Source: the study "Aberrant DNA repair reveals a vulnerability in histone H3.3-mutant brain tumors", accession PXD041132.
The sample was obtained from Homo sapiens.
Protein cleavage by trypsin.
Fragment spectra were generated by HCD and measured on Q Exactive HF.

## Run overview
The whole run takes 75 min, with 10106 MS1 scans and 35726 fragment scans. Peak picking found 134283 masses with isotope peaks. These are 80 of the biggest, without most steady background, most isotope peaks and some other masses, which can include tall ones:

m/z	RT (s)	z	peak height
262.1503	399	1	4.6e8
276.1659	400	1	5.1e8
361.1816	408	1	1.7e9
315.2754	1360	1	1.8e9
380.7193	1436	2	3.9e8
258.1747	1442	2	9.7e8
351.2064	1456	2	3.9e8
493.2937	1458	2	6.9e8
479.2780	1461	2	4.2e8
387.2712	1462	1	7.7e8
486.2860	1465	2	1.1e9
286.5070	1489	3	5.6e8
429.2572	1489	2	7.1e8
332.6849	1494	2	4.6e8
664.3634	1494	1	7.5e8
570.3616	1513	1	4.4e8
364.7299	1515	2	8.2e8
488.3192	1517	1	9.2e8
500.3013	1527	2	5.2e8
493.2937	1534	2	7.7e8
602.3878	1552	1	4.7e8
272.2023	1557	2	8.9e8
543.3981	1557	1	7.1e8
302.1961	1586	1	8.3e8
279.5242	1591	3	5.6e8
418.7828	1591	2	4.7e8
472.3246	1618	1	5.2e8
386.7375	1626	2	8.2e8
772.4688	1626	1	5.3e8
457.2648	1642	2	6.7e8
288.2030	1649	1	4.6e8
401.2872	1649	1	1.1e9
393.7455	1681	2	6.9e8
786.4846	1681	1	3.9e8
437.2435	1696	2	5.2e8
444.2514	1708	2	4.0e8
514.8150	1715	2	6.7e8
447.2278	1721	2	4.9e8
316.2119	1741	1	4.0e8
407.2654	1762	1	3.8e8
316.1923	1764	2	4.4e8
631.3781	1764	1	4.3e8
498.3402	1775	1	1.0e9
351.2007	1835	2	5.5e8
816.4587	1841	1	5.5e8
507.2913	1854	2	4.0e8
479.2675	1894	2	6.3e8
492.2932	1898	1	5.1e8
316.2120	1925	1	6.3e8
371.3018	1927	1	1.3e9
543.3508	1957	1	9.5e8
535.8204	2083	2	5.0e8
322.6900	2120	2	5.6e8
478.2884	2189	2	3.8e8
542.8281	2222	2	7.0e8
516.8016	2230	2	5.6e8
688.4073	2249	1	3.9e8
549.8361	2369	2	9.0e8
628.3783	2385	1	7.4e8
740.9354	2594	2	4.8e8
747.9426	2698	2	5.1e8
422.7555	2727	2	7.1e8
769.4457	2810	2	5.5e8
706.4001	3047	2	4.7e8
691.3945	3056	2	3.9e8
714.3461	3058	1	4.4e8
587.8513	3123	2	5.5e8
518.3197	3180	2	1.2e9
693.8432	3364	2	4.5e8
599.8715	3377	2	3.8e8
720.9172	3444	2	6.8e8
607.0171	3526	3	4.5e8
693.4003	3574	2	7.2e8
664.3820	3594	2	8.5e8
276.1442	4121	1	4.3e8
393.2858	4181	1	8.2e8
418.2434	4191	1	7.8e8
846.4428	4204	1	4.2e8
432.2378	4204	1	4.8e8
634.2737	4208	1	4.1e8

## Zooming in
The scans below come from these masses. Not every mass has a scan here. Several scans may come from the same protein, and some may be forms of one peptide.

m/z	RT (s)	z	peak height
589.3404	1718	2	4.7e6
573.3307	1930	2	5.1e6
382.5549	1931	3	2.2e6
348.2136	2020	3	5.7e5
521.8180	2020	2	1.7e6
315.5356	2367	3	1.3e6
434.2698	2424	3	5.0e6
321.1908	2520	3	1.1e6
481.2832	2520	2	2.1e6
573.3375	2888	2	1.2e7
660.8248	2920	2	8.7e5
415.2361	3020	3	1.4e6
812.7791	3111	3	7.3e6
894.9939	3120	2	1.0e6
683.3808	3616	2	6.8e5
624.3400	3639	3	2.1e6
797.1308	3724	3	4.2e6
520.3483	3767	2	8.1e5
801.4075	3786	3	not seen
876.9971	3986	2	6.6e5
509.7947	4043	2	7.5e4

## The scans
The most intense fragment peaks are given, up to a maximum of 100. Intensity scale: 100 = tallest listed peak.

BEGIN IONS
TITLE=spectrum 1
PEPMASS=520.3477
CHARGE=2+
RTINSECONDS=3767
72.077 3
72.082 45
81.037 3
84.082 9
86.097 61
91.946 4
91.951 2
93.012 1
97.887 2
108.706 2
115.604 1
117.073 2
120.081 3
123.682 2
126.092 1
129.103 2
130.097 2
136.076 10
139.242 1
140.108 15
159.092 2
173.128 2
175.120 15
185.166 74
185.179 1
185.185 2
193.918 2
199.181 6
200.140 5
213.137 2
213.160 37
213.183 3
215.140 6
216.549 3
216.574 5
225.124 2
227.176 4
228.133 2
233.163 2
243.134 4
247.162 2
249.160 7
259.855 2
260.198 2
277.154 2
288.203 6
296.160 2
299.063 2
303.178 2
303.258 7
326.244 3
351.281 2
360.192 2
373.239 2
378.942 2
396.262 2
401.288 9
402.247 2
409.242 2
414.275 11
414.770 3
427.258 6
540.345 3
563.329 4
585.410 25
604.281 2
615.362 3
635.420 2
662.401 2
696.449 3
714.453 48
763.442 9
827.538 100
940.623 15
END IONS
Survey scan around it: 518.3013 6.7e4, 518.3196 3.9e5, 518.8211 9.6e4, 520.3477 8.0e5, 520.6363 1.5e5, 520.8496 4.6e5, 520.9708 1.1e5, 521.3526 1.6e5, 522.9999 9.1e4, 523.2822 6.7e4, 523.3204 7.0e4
Ranked matches:
  VLLEK(prop)LLR | 0.90
Protein: Fatty acyl-CoA reductase 1 (FAR1, Q8WVX9)
Marked peaks:
  175.120 y1
  288.203 y2
  401.288 y3
  585.410 y4
  714.453 y5
  827.538 y6
  414.275 y6^2
  940.623 y7
  213.160 b2
  326.244 b3
  696.449 y5-H2O
  185.166 a2
  199.181 LL-CO internal
  215.140 LE-CO internal
  225.124 LE-H2O internal
  227.176 LL internal
  243.134 LE internal
  427.258 LEK(prop) internal
  72.082 imm V
  86.097 imm L/I

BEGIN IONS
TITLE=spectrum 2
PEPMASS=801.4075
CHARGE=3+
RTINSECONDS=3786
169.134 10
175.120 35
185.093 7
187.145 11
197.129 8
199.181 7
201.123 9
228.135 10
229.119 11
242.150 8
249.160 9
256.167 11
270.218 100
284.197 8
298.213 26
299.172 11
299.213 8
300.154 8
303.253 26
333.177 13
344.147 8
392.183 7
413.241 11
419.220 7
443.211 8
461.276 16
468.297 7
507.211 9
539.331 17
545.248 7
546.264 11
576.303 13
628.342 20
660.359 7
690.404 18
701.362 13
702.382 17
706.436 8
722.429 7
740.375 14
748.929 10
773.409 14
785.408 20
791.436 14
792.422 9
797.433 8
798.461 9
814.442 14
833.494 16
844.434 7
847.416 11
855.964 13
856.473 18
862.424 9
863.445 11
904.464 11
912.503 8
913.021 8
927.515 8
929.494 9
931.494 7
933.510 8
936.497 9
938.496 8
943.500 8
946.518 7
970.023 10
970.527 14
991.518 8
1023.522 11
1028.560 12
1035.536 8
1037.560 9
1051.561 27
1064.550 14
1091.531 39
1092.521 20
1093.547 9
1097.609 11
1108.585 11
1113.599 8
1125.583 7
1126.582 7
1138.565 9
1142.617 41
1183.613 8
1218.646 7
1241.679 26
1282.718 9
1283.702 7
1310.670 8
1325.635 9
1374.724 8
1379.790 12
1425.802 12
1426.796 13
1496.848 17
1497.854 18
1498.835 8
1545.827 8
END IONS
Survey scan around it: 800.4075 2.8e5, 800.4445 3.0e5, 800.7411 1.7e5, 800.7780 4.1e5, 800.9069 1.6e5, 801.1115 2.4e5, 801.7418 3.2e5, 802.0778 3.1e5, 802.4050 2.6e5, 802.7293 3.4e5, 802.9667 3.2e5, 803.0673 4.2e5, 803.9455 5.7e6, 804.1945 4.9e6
Ranked matches:
  SFRDFK(prop)VQFVPFHSDLGYR as its M+1 isotope | 0.35
Protein: Lysophosphatidylserine lipase ABHD12 (ABHD12, Q8N2K0), if the peptide is right
Marked peaks:
  175.120 y1
  847.416 y7
  1091.531 y9
  546.264 y9^2
  419.220 b6^2
  936.497 b7
  1064.550 b8
  1310.670 b10
  1023.522 b17-H2O^2

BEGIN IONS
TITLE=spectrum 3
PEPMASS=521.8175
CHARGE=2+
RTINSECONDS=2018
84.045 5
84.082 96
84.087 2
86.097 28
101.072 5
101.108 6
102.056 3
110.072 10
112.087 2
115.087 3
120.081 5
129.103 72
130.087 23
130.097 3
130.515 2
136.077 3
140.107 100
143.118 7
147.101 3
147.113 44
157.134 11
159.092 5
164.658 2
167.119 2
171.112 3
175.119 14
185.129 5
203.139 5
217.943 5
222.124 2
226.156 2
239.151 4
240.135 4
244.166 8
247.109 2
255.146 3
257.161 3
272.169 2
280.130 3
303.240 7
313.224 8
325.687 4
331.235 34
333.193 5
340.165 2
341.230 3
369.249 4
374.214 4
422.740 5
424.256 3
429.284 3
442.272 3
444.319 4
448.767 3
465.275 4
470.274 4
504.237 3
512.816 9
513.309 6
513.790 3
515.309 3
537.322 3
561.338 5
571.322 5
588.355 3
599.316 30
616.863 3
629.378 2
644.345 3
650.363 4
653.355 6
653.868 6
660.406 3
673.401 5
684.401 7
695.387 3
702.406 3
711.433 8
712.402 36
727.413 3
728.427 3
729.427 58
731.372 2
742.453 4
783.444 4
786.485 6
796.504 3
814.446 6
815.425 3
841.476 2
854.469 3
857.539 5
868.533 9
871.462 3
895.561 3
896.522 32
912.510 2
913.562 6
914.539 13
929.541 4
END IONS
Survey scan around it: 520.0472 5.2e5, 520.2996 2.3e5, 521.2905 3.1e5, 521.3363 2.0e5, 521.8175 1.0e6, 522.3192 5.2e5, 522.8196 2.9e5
Ranked matches:
  IAREEIK(prop)K | 0.90
Protein: Cytochrome c oxidase assembly protein COX20, mitochondrial (COX20, Q5RI15)
Marked peaks:
  147.113 y1
  331.235 y2
  444.319 y3
  702.406 y5
  929.541 y7
  465.275 y7^2
  185.129 b2
  341.230 b3
  470.274 b4
  599.316 b5
  712.402 b6
  896.522 b7
  448.767 b7^2
  129.103 y1-H2O
  130.087 y1-NH3
  313.224 y2-H2O
  684.401 y5-H2O
  841.476 y6-NH3
  912.510 y7-NH3
  167.119 b2-H2O
  157.134 a2
  571.322 a5
  868.533 a7
  512.816 parent-H2O^2
  513.309 parent-NH3^2
  84.045 imm E-H2O
  84.082 imm K-NH3
  86.097 imm L/I
  101.108 imm K
  102.056 imm E
  112.087 imm R-NH3

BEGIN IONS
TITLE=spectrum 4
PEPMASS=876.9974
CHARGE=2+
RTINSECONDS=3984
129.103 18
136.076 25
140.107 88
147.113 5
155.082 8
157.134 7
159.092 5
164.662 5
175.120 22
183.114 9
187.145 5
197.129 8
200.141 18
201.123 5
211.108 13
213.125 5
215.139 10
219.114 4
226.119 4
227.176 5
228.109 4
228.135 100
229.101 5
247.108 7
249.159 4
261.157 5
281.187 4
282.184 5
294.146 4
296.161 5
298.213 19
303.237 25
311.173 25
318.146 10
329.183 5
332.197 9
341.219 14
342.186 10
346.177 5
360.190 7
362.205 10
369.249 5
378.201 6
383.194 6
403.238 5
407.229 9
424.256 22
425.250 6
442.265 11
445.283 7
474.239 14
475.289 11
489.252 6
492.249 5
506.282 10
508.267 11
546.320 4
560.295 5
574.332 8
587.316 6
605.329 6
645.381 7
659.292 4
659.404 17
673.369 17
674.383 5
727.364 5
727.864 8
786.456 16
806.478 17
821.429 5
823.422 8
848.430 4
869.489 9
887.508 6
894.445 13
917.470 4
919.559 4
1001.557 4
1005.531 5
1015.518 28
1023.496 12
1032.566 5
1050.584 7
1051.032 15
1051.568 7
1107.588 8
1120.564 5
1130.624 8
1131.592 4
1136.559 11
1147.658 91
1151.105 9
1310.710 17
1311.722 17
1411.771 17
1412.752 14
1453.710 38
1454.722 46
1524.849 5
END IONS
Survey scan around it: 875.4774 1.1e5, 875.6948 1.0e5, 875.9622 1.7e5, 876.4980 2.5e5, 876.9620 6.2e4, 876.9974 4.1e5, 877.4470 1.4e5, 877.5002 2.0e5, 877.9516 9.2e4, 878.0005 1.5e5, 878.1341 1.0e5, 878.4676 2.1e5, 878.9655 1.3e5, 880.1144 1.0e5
Ranked matches:
  LNITYPMLFK(prop)LTNK as its M+1 isotope | 0.90
Protein: Ubiquitin recognition factor in ER-associated degradation protein 1 (UFD1, Q92890)
Marked peaks:
  147.113 y1
  261.157 y2
  362.205 y3
  475.289 y4
  659.404 y5
  806.478 y6
  919.559 y7
  1050.584 y8
  1147.658 y9
  574.332 y9^2
  1310.710 y10
  1411.771 y11
  1524.849 y12
  228.135 b2
  341.219 b3
  442.265 b4
  605.329 b5
  129.103 y1-H2O
  1130.624 y9-NH3
  211.108 b2-NH3
  424.256 b4-H2O
  587.316 b5-H2O
  200.141 a2
  311.173 NIT-H2O internal
  329.183 NIT internal
  342.186 PML internal
  360.190 ITY-H2O internal
  378.201 ITY internal
  445.283 LFK(prop) internal
  489.252 PMLF internal
  492.249 NITY internal
  786.456 PMLFK(prop)L internal
  136.076 imm Y
  1311.722 y10 M+1

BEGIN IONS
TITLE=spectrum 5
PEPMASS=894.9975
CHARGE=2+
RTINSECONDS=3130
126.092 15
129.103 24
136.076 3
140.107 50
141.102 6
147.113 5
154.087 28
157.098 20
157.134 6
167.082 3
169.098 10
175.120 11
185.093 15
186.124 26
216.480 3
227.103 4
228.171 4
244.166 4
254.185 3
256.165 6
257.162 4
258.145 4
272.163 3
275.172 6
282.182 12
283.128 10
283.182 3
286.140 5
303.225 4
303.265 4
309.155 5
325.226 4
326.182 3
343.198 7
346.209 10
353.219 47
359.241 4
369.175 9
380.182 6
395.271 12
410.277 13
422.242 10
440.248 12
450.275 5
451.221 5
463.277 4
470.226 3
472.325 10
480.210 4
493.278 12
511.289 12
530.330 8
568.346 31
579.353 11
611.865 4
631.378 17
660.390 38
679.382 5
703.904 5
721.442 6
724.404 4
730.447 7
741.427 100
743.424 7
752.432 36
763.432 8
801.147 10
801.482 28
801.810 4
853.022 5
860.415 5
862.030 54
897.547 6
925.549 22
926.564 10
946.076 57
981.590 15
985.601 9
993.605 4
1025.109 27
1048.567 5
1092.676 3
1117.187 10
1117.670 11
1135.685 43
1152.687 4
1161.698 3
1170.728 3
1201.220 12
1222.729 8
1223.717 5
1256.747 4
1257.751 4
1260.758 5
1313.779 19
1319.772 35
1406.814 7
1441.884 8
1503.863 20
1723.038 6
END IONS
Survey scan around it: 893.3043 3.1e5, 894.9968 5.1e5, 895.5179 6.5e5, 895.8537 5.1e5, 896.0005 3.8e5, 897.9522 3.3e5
Ranked matches:
  GVEPSPSPIK(prop)PGDIK(prop)R | 0.90
Protein: Ubiquitin recognition factor in ER-associated degradation protein 1 (UFD1, Q92890)
Marked peaks:
  175.120 y1
  359.241 y2
  472.325 y3
  741.427 y6
  925.549 y7
  1135.685 y9
  568.346 y9^2
  1222.729 y10
  611.865 y10^2
  1319.772 y11
  660.390 y11^2
  1406.814 y12
  703.904 y12^2
  1503.863 y13
  752.432 y13^2
  157.098 b2
  286.140 b3
  470.226 b5
  1048.567 b10
  724.404 y6-NH3
  1117.670 y9-H2O
  743.424 y13-H2O^2
  129.103 a2
  258.145 a3
  369.175 PSPS internal
  579.353 PSPIK(prop) internal

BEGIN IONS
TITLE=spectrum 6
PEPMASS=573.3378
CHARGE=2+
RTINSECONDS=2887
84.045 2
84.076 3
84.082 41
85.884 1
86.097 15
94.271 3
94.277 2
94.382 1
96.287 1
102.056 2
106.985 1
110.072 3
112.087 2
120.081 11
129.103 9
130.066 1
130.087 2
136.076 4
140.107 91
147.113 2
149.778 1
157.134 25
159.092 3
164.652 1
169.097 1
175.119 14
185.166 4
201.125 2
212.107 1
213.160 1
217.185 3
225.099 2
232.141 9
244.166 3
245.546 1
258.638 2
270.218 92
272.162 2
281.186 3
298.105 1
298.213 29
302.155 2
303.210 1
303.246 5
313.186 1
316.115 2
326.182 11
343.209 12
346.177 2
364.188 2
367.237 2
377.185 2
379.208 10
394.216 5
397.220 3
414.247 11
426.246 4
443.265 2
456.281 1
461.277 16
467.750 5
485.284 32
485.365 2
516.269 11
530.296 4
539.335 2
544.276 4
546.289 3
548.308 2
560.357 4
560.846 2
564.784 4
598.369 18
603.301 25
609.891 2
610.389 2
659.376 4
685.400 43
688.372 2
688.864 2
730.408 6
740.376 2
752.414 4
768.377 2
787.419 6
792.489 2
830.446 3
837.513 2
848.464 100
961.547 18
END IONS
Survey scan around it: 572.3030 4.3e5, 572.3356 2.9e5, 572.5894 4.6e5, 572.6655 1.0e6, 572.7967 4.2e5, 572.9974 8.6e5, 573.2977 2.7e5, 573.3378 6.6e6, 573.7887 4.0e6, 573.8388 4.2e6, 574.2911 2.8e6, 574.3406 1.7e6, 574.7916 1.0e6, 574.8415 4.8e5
Ranked matches:
  K(prop)LYSIAAPAR | 0.90
Protein: Lysophosphatidylserine lipase ABHD12 (ABHD12, Q8N2K0)
Marked peaks:
  175.119 y1
  343.209 y3
  414.247 y4
  485.284 y5
  598.369 y6
  685.400 y7
  848.464 y8
  961.547 y9
  298.213 b2
  461.277 b3
  548.308 b4
  326.182 y3-NH3
  397.220 y4-NH3
  830.446 y8-H2O
  281.186 b2-NH3
  443.265 b3-H2O
  530.296 b4-H2O
  157.134 a1
  270.218 a2
  169.097 AP internal
  201.125 SI internal
  272.162 SIA internal
  346.177 LYS-H2O internal
  364.188 LYS internal
  86.097 imm L/I
  112.087 imm R-NH3
  136.076 imm Y

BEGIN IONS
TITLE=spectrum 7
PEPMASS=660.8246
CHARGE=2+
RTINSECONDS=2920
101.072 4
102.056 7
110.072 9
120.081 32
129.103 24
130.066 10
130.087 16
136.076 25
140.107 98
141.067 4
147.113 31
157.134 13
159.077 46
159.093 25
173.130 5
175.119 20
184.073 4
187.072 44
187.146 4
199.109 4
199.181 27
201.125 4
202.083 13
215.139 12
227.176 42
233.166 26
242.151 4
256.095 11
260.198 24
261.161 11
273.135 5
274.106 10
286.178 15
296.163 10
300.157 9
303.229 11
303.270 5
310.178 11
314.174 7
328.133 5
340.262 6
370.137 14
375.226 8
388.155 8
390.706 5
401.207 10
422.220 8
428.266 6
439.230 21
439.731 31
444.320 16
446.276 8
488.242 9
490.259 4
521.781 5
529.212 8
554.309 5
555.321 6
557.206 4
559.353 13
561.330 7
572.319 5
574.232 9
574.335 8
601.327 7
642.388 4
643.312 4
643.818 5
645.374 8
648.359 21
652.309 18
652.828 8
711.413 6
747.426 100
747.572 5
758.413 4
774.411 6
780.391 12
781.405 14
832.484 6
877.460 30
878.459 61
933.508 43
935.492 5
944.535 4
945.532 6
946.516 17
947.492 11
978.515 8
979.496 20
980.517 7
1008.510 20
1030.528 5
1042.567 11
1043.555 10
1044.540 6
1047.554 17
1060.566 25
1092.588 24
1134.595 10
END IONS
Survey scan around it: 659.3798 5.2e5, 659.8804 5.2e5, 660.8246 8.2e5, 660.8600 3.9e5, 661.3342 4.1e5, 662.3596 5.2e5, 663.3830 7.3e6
Ranked matches:
  DASNWSTDK(prop)LK | 0.90
Protein: Activator of 90 kDa heat shock protein ATPase homolog 1 (AHSA1, O95433)
Marked peaks:
  147.113 y1
  260.198 y2
  444.320 y3
  559.353 y4
  747.426 y6
  933.508 y7
  1047.554 y8
  1134.595 y9
  187.072 b2
  274.106 b3
  574.232 b5
  129.103 y1-H2O
  130.087 y1-NH3
  642.388 y5-H2O
  1030.528 y8-NH3
  256.095 b3-H2O
  370.137 b4-H2O
  557.206 b5-NH3
  159.077 a2
  652.309 parent-NH3^2
  401.207 TDK(prop) internal
  159.093 imm W

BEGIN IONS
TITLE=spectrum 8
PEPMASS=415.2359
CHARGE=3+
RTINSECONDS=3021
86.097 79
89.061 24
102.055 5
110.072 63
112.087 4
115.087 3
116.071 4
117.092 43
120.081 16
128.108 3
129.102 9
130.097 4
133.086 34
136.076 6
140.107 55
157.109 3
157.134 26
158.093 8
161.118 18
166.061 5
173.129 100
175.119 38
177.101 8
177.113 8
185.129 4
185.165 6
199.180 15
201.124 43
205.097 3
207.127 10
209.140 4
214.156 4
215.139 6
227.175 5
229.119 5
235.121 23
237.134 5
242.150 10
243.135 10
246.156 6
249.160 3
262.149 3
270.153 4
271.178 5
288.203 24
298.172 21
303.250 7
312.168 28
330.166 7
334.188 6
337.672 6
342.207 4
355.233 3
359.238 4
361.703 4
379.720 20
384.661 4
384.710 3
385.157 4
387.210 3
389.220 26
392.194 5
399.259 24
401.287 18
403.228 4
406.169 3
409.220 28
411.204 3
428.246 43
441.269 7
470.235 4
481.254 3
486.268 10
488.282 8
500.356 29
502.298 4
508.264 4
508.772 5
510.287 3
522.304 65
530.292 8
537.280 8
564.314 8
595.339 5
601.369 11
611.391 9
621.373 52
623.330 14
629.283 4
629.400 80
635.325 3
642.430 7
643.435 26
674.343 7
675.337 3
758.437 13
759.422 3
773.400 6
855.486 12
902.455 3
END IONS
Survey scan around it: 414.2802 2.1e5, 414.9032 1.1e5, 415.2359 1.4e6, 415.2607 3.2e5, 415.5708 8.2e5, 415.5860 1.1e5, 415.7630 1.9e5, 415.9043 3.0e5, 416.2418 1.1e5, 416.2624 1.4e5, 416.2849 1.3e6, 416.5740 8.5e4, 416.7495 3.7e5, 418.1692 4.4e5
Ranked matches:
  K(prop)GFPHVIYAR | 0.75
  (prop)-KGFPHVIYAR | 0.15
The fragments leave the site open.
Protein: Mothers against decapentaplegic homolog 4 (SMAD4, Q13485)
Marked peaks for the first candidate:
  175.119 y1
  246.156 y2
  409.220 y3
  522.304 y4
  621.373 y5
  758.437 y6
  379.720 y6^2
  855.486 y7
  428.246 y7^2
  530.292 y9^2
  242.150 b2
  389.220 b3
  486.268 b4
  623.330 b5
  312.168 b5^2
  361.703 b6^2
  157.109 y1-H2O
  158.093 y1-NH3
  392.194 y3-NH3
  157.134 a1
  214.156 a2
  595.339 a5
  334.188 PHV internal
  481.254 FPHV internal
  86.097 imm L/I
  110.072 imm H
  112.087 imm R-NH3
  120.081 imm F
  136.076 imm Y

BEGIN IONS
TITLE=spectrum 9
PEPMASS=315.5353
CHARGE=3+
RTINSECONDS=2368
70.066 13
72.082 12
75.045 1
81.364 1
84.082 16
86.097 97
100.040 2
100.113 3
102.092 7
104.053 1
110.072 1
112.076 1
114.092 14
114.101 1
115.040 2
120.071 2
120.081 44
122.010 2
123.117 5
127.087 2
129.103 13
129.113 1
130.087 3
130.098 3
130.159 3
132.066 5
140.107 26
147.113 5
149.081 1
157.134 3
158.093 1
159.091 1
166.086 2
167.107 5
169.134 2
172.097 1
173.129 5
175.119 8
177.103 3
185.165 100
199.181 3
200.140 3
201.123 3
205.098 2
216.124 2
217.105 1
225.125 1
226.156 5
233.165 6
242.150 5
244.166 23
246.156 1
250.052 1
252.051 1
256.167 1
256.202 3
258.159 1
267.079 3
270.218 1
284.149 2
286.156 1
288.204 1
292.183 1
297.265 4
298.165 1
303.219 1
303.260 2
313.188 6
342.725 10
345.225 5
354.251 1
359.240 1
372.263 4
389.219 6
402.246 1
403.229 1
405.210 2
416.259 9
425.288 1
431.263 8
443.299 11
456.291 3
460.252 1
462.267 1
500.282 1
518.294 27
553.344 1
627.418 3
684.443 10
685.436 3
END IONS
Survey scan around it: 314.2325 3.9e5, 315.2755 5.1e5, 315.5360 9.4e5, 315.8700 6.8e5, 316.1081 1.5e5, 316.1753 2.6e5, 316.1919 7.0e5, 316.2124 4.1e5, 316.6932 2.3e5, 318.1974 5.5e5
Ranked matches:
  LFGK(prop)AKPK | 0.90
Protein: Charged multivesicular body protein 5 (CHMP5, Q9NZZ3)
Marked peaks:
  147.113 y1
  244.166 y2
  372.263 y3
  443.299 y4
  627.418 y5
  684.443 y6
  342.725 y6^2
  416.259 y7^2
  129.103 y1-H2O
  130.087 y1-NH3
  226.156 y2-H2O
  354.251 y3-H2O
  425.288 y4-H2O
  233.165 a2
  313.188 GK(prop)A internal
  389.219 FGK(prop) internal
  70.066 imm P
  84.082 imm K-NH3
  86.097 imm L/I
  120.081 imm F

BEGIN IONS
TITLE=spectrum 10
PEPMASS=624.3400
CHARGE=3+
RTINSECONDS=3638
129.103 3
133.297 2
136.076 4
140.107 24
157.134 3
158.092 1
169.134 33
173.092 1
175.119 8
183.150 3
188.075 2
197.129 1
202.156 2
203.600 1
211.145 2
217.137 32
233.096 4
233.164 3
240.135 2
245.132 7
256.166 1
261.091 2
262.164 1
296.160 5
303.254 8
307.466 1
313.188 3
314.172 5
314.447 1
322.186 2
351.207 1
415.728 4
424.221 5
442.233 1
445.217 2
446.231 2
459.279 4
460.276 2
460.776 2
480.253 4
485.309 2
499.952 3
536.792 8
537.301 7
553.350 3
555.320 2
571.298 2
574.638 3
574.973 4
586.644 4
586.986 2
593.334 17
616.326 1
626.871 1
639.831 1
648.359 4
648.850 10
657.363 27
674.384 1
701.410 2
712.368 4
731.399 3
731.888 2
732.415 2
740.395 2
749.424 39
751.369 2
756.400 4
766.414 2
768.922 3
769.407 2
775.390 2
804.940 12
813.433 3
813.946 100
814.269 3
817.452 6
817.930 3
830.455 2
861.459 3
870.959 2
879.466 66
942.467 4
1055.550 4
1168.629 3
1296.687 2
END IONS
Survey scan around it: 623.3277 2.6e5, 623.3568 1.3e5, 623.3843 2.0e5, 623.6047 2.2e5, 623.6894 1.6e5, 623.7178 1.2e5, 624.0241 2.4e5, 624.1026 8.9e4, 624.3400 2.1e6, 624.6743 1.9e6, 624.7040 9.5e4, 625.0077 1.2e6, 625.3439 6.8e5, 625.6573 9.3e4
Ranked matches:
  IMEK(prop)QLLEELERQR | 0.90
Protein: Arginine and glutamate-rich protein 1 (ARGLU1, Q9NWB6)
Marked peaks:
  175.119 y1
  459.279 y3
  701.410 y5
  351.207 y5^2
  830.455 y6
  415.728 y6^2
  480.253 y7^2
  536.792 y8^2
  593.334 y9^2
  657.363 y10^2
  749.424 y11^2
  499.952 y11^3
  813.946 y12^2
  879.466 y13^2
  586.644 y13^3
  245.132 b2
  158.092 y1-NH3
  571.298 y4-NH3
  942.467 y7-NH3
  1055.550 y8-NH3
  1168.629 y9-NH3
  1296.687 y10-NH3
  648.359 y10-H2O^2
  648.850 y10-NH3^2
  804.940 y12-H2O^2
  870.959 y13-NH3^2
  217.137 a2
  233.096 ME-CO internal
  261.091 ME internal
  296.160 EK(prop)-H2O internal
  313.188 K(prop)Q internal
  314.172 EK(prop) internal
  424.221 EK(prop)Q-H2O internal
  442.233 EK(prop)Q internal

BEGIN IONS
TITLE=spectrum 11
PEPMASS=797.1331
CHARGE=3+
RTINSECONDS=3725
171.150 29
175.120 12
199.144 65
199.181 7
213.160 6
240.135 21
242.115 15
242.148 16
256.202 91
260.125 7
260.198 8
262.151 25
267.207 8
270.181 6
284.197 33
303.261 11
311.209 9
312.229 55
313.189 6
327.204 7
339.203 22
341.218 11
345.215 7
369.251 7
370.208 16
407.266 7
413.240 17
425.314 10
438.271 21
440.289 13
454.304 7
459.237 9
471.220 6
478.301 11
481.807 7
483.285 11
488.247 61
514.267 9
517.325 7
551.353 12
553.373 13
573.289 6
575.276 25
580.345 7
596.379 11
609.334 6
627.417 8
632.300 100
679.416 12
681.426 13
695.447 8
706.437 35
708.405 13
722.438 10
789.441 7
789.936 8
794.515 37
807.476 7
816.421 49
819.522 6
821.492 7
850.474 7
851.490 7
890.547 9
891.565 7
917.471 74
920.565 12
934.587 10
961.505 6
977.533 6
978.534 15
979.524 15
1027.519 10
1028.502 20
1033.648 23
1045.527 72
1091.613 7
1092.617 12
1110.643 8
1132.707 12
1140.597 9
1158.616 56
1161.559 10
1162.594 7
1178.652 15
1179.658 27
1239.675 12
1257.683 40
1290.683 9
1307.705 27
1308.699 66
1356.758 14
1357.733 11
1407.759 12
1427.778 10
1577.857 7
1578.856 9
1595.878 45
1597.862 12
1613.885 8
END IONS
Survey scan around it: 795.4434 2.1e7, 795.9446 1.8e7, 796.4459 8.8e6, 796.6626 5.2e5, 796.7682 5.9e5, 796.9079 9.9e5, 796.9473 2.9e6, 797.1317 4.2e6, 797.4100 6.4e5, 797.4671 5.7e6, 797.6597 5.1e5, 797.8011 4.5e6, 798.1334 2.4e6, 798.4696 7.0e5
Ranked matches:
  VVIIGAGK(prop)PAAVVLQTK(prop)GSPESR | 0.90
Protein: Neutral alpha-glucosidase AB (GANAB, Q14697)
Marked peaks:
  175.120 y1
  262.151 y2
  488.247 y4
  575.276 y5
  632.300 y6
  816.421 y7
  917.471 y8
  459.237 y8^2
  1045.527 y9
  1158.616 y10
  1257.683 y11
  1356.758 y12
  1427.778 y13
  1595.878 y15
  199.144 b2
  312.229 b3
  425.314 b4
  553.373 b6
  794.515 b8
  891.565 b9
  481.807 b10^2
  1033.648 b11
  517.325 b11^2
  1132.707 b12
  471.220 y4-NH3
  1027.519 y9-H2O
  1028.502 y9-NH3
  514.267 y9-H2O^2
  1140.597 y10-H2O
  1239.675 y11-H2O
  1577.857 y15-H2O
  1578.856 y15-NH3
  789.441 y15-H2O^2
  789.936 y15-NH3^2
  171.150 a2
  213.160 VI internal
  240.135 PAA internal
  242.115 GSP internal
  242.148 GK(prop) internal
  270.181 AVV internal
  284.197 IIG internal
  313.189 AGK(prop) internal
  339.203 GK(prop)P internal
  341.218 VLQ internal
  370.208 GAGK(prop) internal
  438.271 PAAVV internal
  440.289 VVLQ internal
  551.353 PAAVVL internal

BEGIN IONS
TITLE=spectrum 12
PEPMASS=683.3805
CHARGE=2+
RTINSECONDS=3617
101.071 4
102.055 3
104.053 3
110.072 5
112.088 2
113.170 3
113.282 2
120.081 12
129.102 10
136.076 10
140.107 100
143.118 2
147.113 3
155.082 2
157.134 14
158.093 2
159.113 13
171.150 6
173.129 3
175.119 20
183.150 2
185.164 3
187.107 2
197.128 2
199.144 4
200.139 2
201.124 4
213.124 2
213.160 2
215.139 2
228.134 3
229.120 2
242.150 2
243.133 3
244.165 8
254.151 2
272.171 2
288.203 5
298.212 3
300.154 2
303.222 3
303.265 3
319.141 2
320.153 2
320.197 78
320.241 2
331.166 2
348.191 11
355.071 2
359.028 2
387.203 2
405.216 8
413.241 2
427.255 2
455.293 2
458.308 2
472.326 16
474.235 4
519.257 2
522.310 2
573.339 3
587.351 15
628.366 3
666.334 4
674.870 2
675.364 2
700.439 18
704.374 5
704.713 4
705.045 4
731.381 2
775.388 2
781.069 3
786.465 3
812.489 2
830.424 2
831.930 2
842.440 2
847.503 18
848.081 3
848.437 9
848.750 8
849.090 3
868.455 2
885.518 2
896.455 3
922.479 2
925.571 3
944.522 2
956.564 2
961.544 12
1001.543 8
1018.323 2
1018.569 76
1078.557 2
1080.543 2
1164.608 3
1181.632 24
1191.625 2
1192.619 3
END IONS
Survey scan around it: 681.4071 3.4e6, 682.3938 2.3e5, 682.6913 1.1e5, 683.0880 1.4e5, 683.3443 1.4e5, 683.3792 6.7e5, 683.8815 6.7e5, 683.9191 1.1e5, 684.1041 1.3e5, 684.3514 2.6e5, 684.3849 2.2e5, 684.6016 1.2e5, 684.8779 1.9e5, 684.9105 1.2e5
Ranked matches:
  K(prop)YGNFIDK(prop)LR | 0.80
  (prop)-KYGNFIDK(prop)LR | 0.10
The fragments leave the site open.
Protein: GTP-binding protein 10 (GTPBP10, A4D1E9)
Marked peaks for the first candidate:
  175.119 y1
  288.203 y2
  472.326 y3
  587.351 y4
  700.439 y5
  847.503 y6
  961.544 y7
  1018.569 y8
  1181.632 y9
  348.191 b2
  405.216 b3
  519.257 b4
  1078.557 b8
  158.093 y1-NH3
  455.293 y3-NH3
  944.522 y7-NH3
  1001.543 y8-NH3
  1164.608 y9-NH3
  331.166 b2-NH3
  387.203 b3-H2O
  157.134 a1
  320.197 a2
  674.870 parent-NH3^2
  201.124 ID-CO internal
  229.120 ID internal
  298.212 K(prop)L internal
  300.154 DK(prop) internal
  319.141 GNF internal
  413.241 IDK(prop) internal
  112.088 imm R-NH3
  120.081 imm F
  136.076 imm Y

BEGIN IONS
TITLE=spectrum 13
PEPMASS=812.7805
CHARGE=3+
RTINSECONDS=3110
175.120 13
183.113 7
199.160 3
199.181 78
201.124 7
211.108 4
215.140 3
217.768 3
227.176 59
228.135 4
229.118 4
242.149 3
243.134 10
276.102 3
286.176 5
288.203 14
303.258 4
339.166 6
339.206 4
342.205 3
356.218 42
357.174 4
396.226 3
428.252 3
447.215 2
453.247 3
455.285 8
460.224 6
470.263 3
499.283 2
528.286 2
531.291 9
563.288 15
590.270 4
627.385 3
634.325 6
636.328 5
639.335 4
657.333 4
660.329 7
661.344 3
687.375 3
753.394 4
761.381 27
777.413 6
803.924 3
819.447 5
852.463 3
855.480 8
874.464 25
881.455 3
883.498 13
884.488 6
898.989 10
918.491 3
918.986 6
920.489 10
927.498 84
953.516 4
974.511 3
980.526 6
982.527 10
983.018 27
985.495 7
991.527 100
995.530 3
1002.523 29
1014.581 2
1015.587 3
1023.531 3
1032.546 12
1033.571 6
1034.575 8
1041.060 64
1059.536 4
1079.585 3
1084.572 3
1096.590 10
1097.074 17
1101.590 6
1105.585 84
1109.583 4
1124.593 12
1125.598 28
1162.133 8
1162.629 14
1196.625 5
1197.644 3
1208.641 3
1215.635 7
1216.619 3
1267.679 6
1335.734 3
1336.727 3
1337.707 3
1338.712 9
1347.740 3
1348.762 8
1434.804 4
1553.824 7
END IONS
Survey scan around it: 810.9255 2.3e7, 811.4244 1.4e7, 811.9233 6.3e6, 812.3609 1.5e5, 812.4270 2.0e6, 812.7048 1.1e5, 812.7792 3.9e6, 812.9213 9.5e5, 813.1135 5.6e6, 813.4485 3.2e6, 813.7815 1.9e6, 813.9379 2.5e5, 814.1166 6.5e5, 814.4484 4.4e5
Ranked matches:
  LLEVQGSRPGK(prop)NVQLTENEIR | 0.85
Protein: Serine/threonine-protein phosphatase PP1-alpha catalytic subunit (PPP1CA, P62136)
Marked peaks:
  175.120 y1
  288.203 y2
  531.291 y4
  660.329 y5
  761.381 y6
  874.464 y7
  1002.523 y8
  1101.590 y9
  1215.635 y10
  1553.824 y13
  777.413 y13^2
  855.480 y14^2
  898.989 y15^2
  927.498 y16^2
  991.527 y17^2
  1041.060 y18^2
  1105.585 y19^2
  1162.133 y20^2
  227.176 b2
  356.218 b3
  455.285 b4
  883.498 b8
  1335.734 b12
  1434.804 b13
  953.516 b17^2
  985.495 y8-NH3
  1084.572 y9-NH3
  1197.644 y10-H2O
  918.491 y16-H2O^2
  918.986 y16-NH3^2
  982.527 y17-H2O^2
  983.018 y17-NH3^2
  1032.546 y18-NH3^2
  1096.590 y19-H2O^2
  1097.074 y19-NH3^2
  199.181 a2
  201.124 EV-CO internal
  211.108 EV-H2O internal
  215.140 LT internal
  228.135 VQ internal
  229.118 EV internal
  242.149 GK(prop) internal
  243.134 LE internal
  339.206 PGK(prop) internal
  342.205 LEV internal
  453.247 PGK(prop)N internal
  470.263 LEVQ internal
  1162.629 y20^2 M+1
  1336.727 b12 M+1

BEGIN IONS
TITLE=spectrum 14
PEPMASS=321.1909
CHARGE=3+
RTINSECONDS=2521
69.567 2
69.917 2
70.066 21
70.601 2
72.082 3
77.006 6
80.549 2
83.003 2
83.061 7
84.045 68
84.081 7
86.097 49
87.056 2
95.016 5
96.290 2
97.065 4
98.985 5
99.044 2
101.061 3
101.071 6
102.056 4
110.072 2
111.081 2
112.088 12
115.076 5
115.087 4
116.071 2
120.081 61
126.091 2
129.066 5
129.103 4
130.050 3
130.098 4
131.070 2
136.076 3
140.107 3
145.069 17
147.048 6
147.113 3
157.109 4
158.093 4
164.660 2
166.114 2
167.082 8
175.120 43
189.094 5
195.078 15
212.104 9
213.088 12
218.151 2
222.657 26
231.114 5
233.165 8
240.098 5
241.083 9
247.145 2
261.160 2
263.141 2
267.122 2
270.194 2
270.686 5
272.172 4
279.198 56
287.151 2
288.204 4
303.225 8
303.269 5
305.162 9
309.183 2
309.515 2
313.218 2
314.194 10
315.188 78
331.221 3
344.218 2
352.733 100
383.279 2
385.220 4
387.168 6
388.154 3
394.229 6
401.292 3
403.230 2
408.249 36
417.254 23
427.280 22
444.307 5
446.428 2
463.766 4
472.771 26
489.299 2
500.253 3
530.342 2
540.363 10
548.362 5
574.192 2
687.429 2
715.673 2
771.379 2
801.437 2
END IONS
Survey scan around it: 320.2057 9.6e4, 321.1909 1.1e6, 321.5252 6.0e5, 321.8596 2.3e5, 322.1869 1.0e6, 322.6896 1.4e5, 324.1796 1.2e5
Ranked matches:
  QEFLLRR | 0.99
Protein: Neutral alpha-glucosidase AB (GANAB, Q14697)
Marked peaks:
  175.120 y1
  331.221 y2
  166.114 y2^2
  444.307 y3
  222.657 y3^2
  279.198 y4^2
  352.733 y5^2
  417.254 y6^2
  394.229 b6^2
  157.109 y1-H2O
  158.093 y1-NH3
  314.194 y2-NH3
  427.280 y3-NH3
  540.363 y4-NH3
  270.686 y4-NH3^2
  687.429 y5-NH3
  344.218 y5-NH3^2
  408.249 y6-H2O^2
  240.098 b2-H2O
  241.083 b2-NH3
  387.168 b3-H2O
  388.154 b3-NH3
  500.253 b4-H2O
  385.220 b6-H2O^2
  101.071 a1
  315.188 parent-H2O^3
  233.165 FL-CO internal
  261.160 FL internal
  270.194 LR internal
  383.279 LLR internal
  84.045 imm E-H2O
  86.097 imm L/I
  102.056 imm E
  112.088 imm R-NH3
  120.081 imm F

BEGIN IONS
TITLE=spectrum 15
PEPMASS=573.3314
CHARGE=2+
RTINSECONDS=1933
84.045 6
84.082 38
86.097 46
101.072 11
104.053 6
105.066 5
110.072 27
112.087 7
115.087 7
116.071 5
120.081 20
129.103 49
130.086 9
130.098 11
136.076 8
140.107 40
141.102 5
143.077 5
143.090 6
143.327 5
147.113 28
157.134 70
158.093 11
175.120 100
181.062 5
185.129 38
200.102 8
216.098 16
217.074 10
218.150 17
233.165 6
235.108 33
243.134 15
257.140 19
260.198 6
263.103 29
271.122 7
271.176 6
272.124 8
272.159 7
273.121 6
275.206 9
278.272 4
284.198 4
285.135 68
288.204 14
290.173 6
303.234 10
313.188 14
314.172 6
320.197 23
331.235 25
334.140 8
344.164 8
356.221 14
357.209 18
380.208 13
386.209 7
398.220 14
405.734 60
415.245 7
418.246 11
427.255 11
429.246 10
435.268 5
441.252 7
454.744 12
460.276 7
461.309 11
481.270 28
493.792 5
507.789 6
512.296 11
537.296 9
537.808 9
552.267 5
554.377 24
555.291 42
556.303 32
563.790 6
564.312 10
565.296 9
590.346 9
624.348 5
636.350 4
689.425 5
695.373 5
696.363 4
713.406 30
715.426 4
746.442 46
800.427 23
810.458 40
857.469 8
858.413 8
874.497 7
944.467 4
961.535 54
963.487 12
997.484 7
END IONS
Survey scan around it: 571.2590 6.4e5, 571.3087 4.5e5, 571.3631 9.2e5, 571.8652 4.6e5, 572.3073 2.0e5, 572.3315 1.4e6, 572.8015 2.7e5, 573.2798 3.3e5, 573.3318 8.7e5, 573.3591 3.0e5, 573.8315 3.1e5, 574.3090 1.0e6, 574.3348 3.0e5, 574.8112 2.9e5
Ranked matches:
  ALSQGVESVKK | 0.99
Protein: Mitochondrial import inner membrane translocase subunit TIM44 (TIMM44, O43615)
Marked peaks:
  147.113 y1
  275.206 y2
  461.309 y4
  590.346 y5
  689.425 y6
  746.442 y7
  874.497 y8
  961.535 y9
  481.270 y9^2
  537.808 y10^2
  185.129 b2
  272.159 b3
  556.303 b6
  129.103 y1-H2O
  130.086 y1-NH3
  857.469 y8-NH3
  429.246 y8-NH3^2
  157.134 a2
  273.121 SQG internal
  84.045 imm E-H2O
  84.082 imm K-NH3
  86.097 imm L/I
  101.072 imm Q

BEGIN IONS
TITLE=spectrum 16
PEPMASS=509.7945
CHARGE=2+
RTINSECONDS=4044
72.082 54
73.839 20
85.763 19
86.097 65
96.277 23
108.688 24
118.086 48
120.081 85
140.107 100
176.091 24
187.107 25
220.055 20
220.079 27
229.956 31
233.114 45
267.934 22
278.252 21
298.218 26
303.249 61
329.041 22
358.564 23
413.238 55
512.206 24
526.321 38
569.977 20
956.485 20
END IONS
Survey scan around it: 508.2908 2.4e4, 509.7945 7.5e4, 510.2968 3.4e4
Ranked matches:
  LK(prop)DIIFDV | 0.90
Protein: RNA ligase 1 (RLIG1, Q8N999)
Marked peaks:
  118.086 y1
  233.114 y2
  298.218 b2
  413.238 b3
  526.321 b4
  72.082 imm V
  86.097 imm L/I
  120.081 imm F

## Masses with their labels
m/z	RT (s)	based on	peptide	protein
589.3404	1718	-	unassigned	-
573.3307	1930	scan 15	ALSQGVESVKK	TIMM44
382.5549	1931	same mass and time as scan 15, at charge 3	ALSQGVESVKK	TIMM44
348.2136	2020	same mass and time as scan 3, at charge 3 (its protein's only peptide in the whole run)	IAREEIK(prop)K	COX20 (rests on one peptide)
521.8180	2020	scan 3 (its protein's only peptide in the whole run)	IAREEIK(prop)K	COX20 (rests on one peptide)
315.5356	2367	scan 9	LFGK(prop)AKPK	CHMP5
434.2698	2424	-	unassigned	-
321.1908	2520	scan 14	QEFLLRR	GANAB
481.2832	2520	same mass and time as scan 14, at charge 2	QEFLLRR	GANAB
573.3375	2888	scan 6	K(prop)LYSIAAPAR	ABHD12
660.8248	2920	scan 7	DASNWSTDK(prop)LK	AHSA1
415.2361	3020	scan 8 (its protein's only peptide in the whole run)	K(prop)GFPHVIYAR (site uncertain)	SMAD4 (rests on one peptide)
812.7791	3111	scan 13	LLEVQGSRPGK(prop)NVQLTENEIR	PPP1CA
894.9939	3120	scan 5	GVEPSPSPIK(prop)PGDIK(prop)R	UFD1
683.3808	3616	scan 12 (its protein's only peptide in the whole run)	K(prop)YGNFIDK(prop)LR (site uncertain)	GTPBP10 (rests on one peptide)
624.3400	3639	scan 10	IMEK(prop)QLLEELERQR	ARGLU1
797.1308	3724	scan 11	VVIIGAGK(prop)PAAVVLQTK(prop)GSPESR	GANAB
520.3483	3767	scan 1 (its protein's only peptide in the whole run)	VLLEK(prop)LLR	FAR1 (rests on one peptide)
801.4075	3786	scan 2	SFRDFK(prop)VQFVPFHSDLGYR as its M+1 isotope (only a guess)	ABHD12, if the peptide is right
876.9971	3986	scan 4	LNITYPMLFK(prop)LTNK as its M+1 isotope	UFD1
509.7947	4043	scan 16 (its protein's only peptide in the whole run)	LK(prop)DIIFDV	RLIG1 (rests on one peptide)

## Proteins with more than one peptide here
- Scans 4 and 5: 2 peptides of Ubiquitin recognition factor in ER-associated degradation protein 1 (UFD1, Q92890). These scans cover residues 59-72 and 241-256 of its 307 residues.
- Scans 11 and 14: 2 peptides of Neutral alpha-glucosidase AB (GANAB, Q14697). These scans cover residues 858-864 and 892-914 of its 944 residues.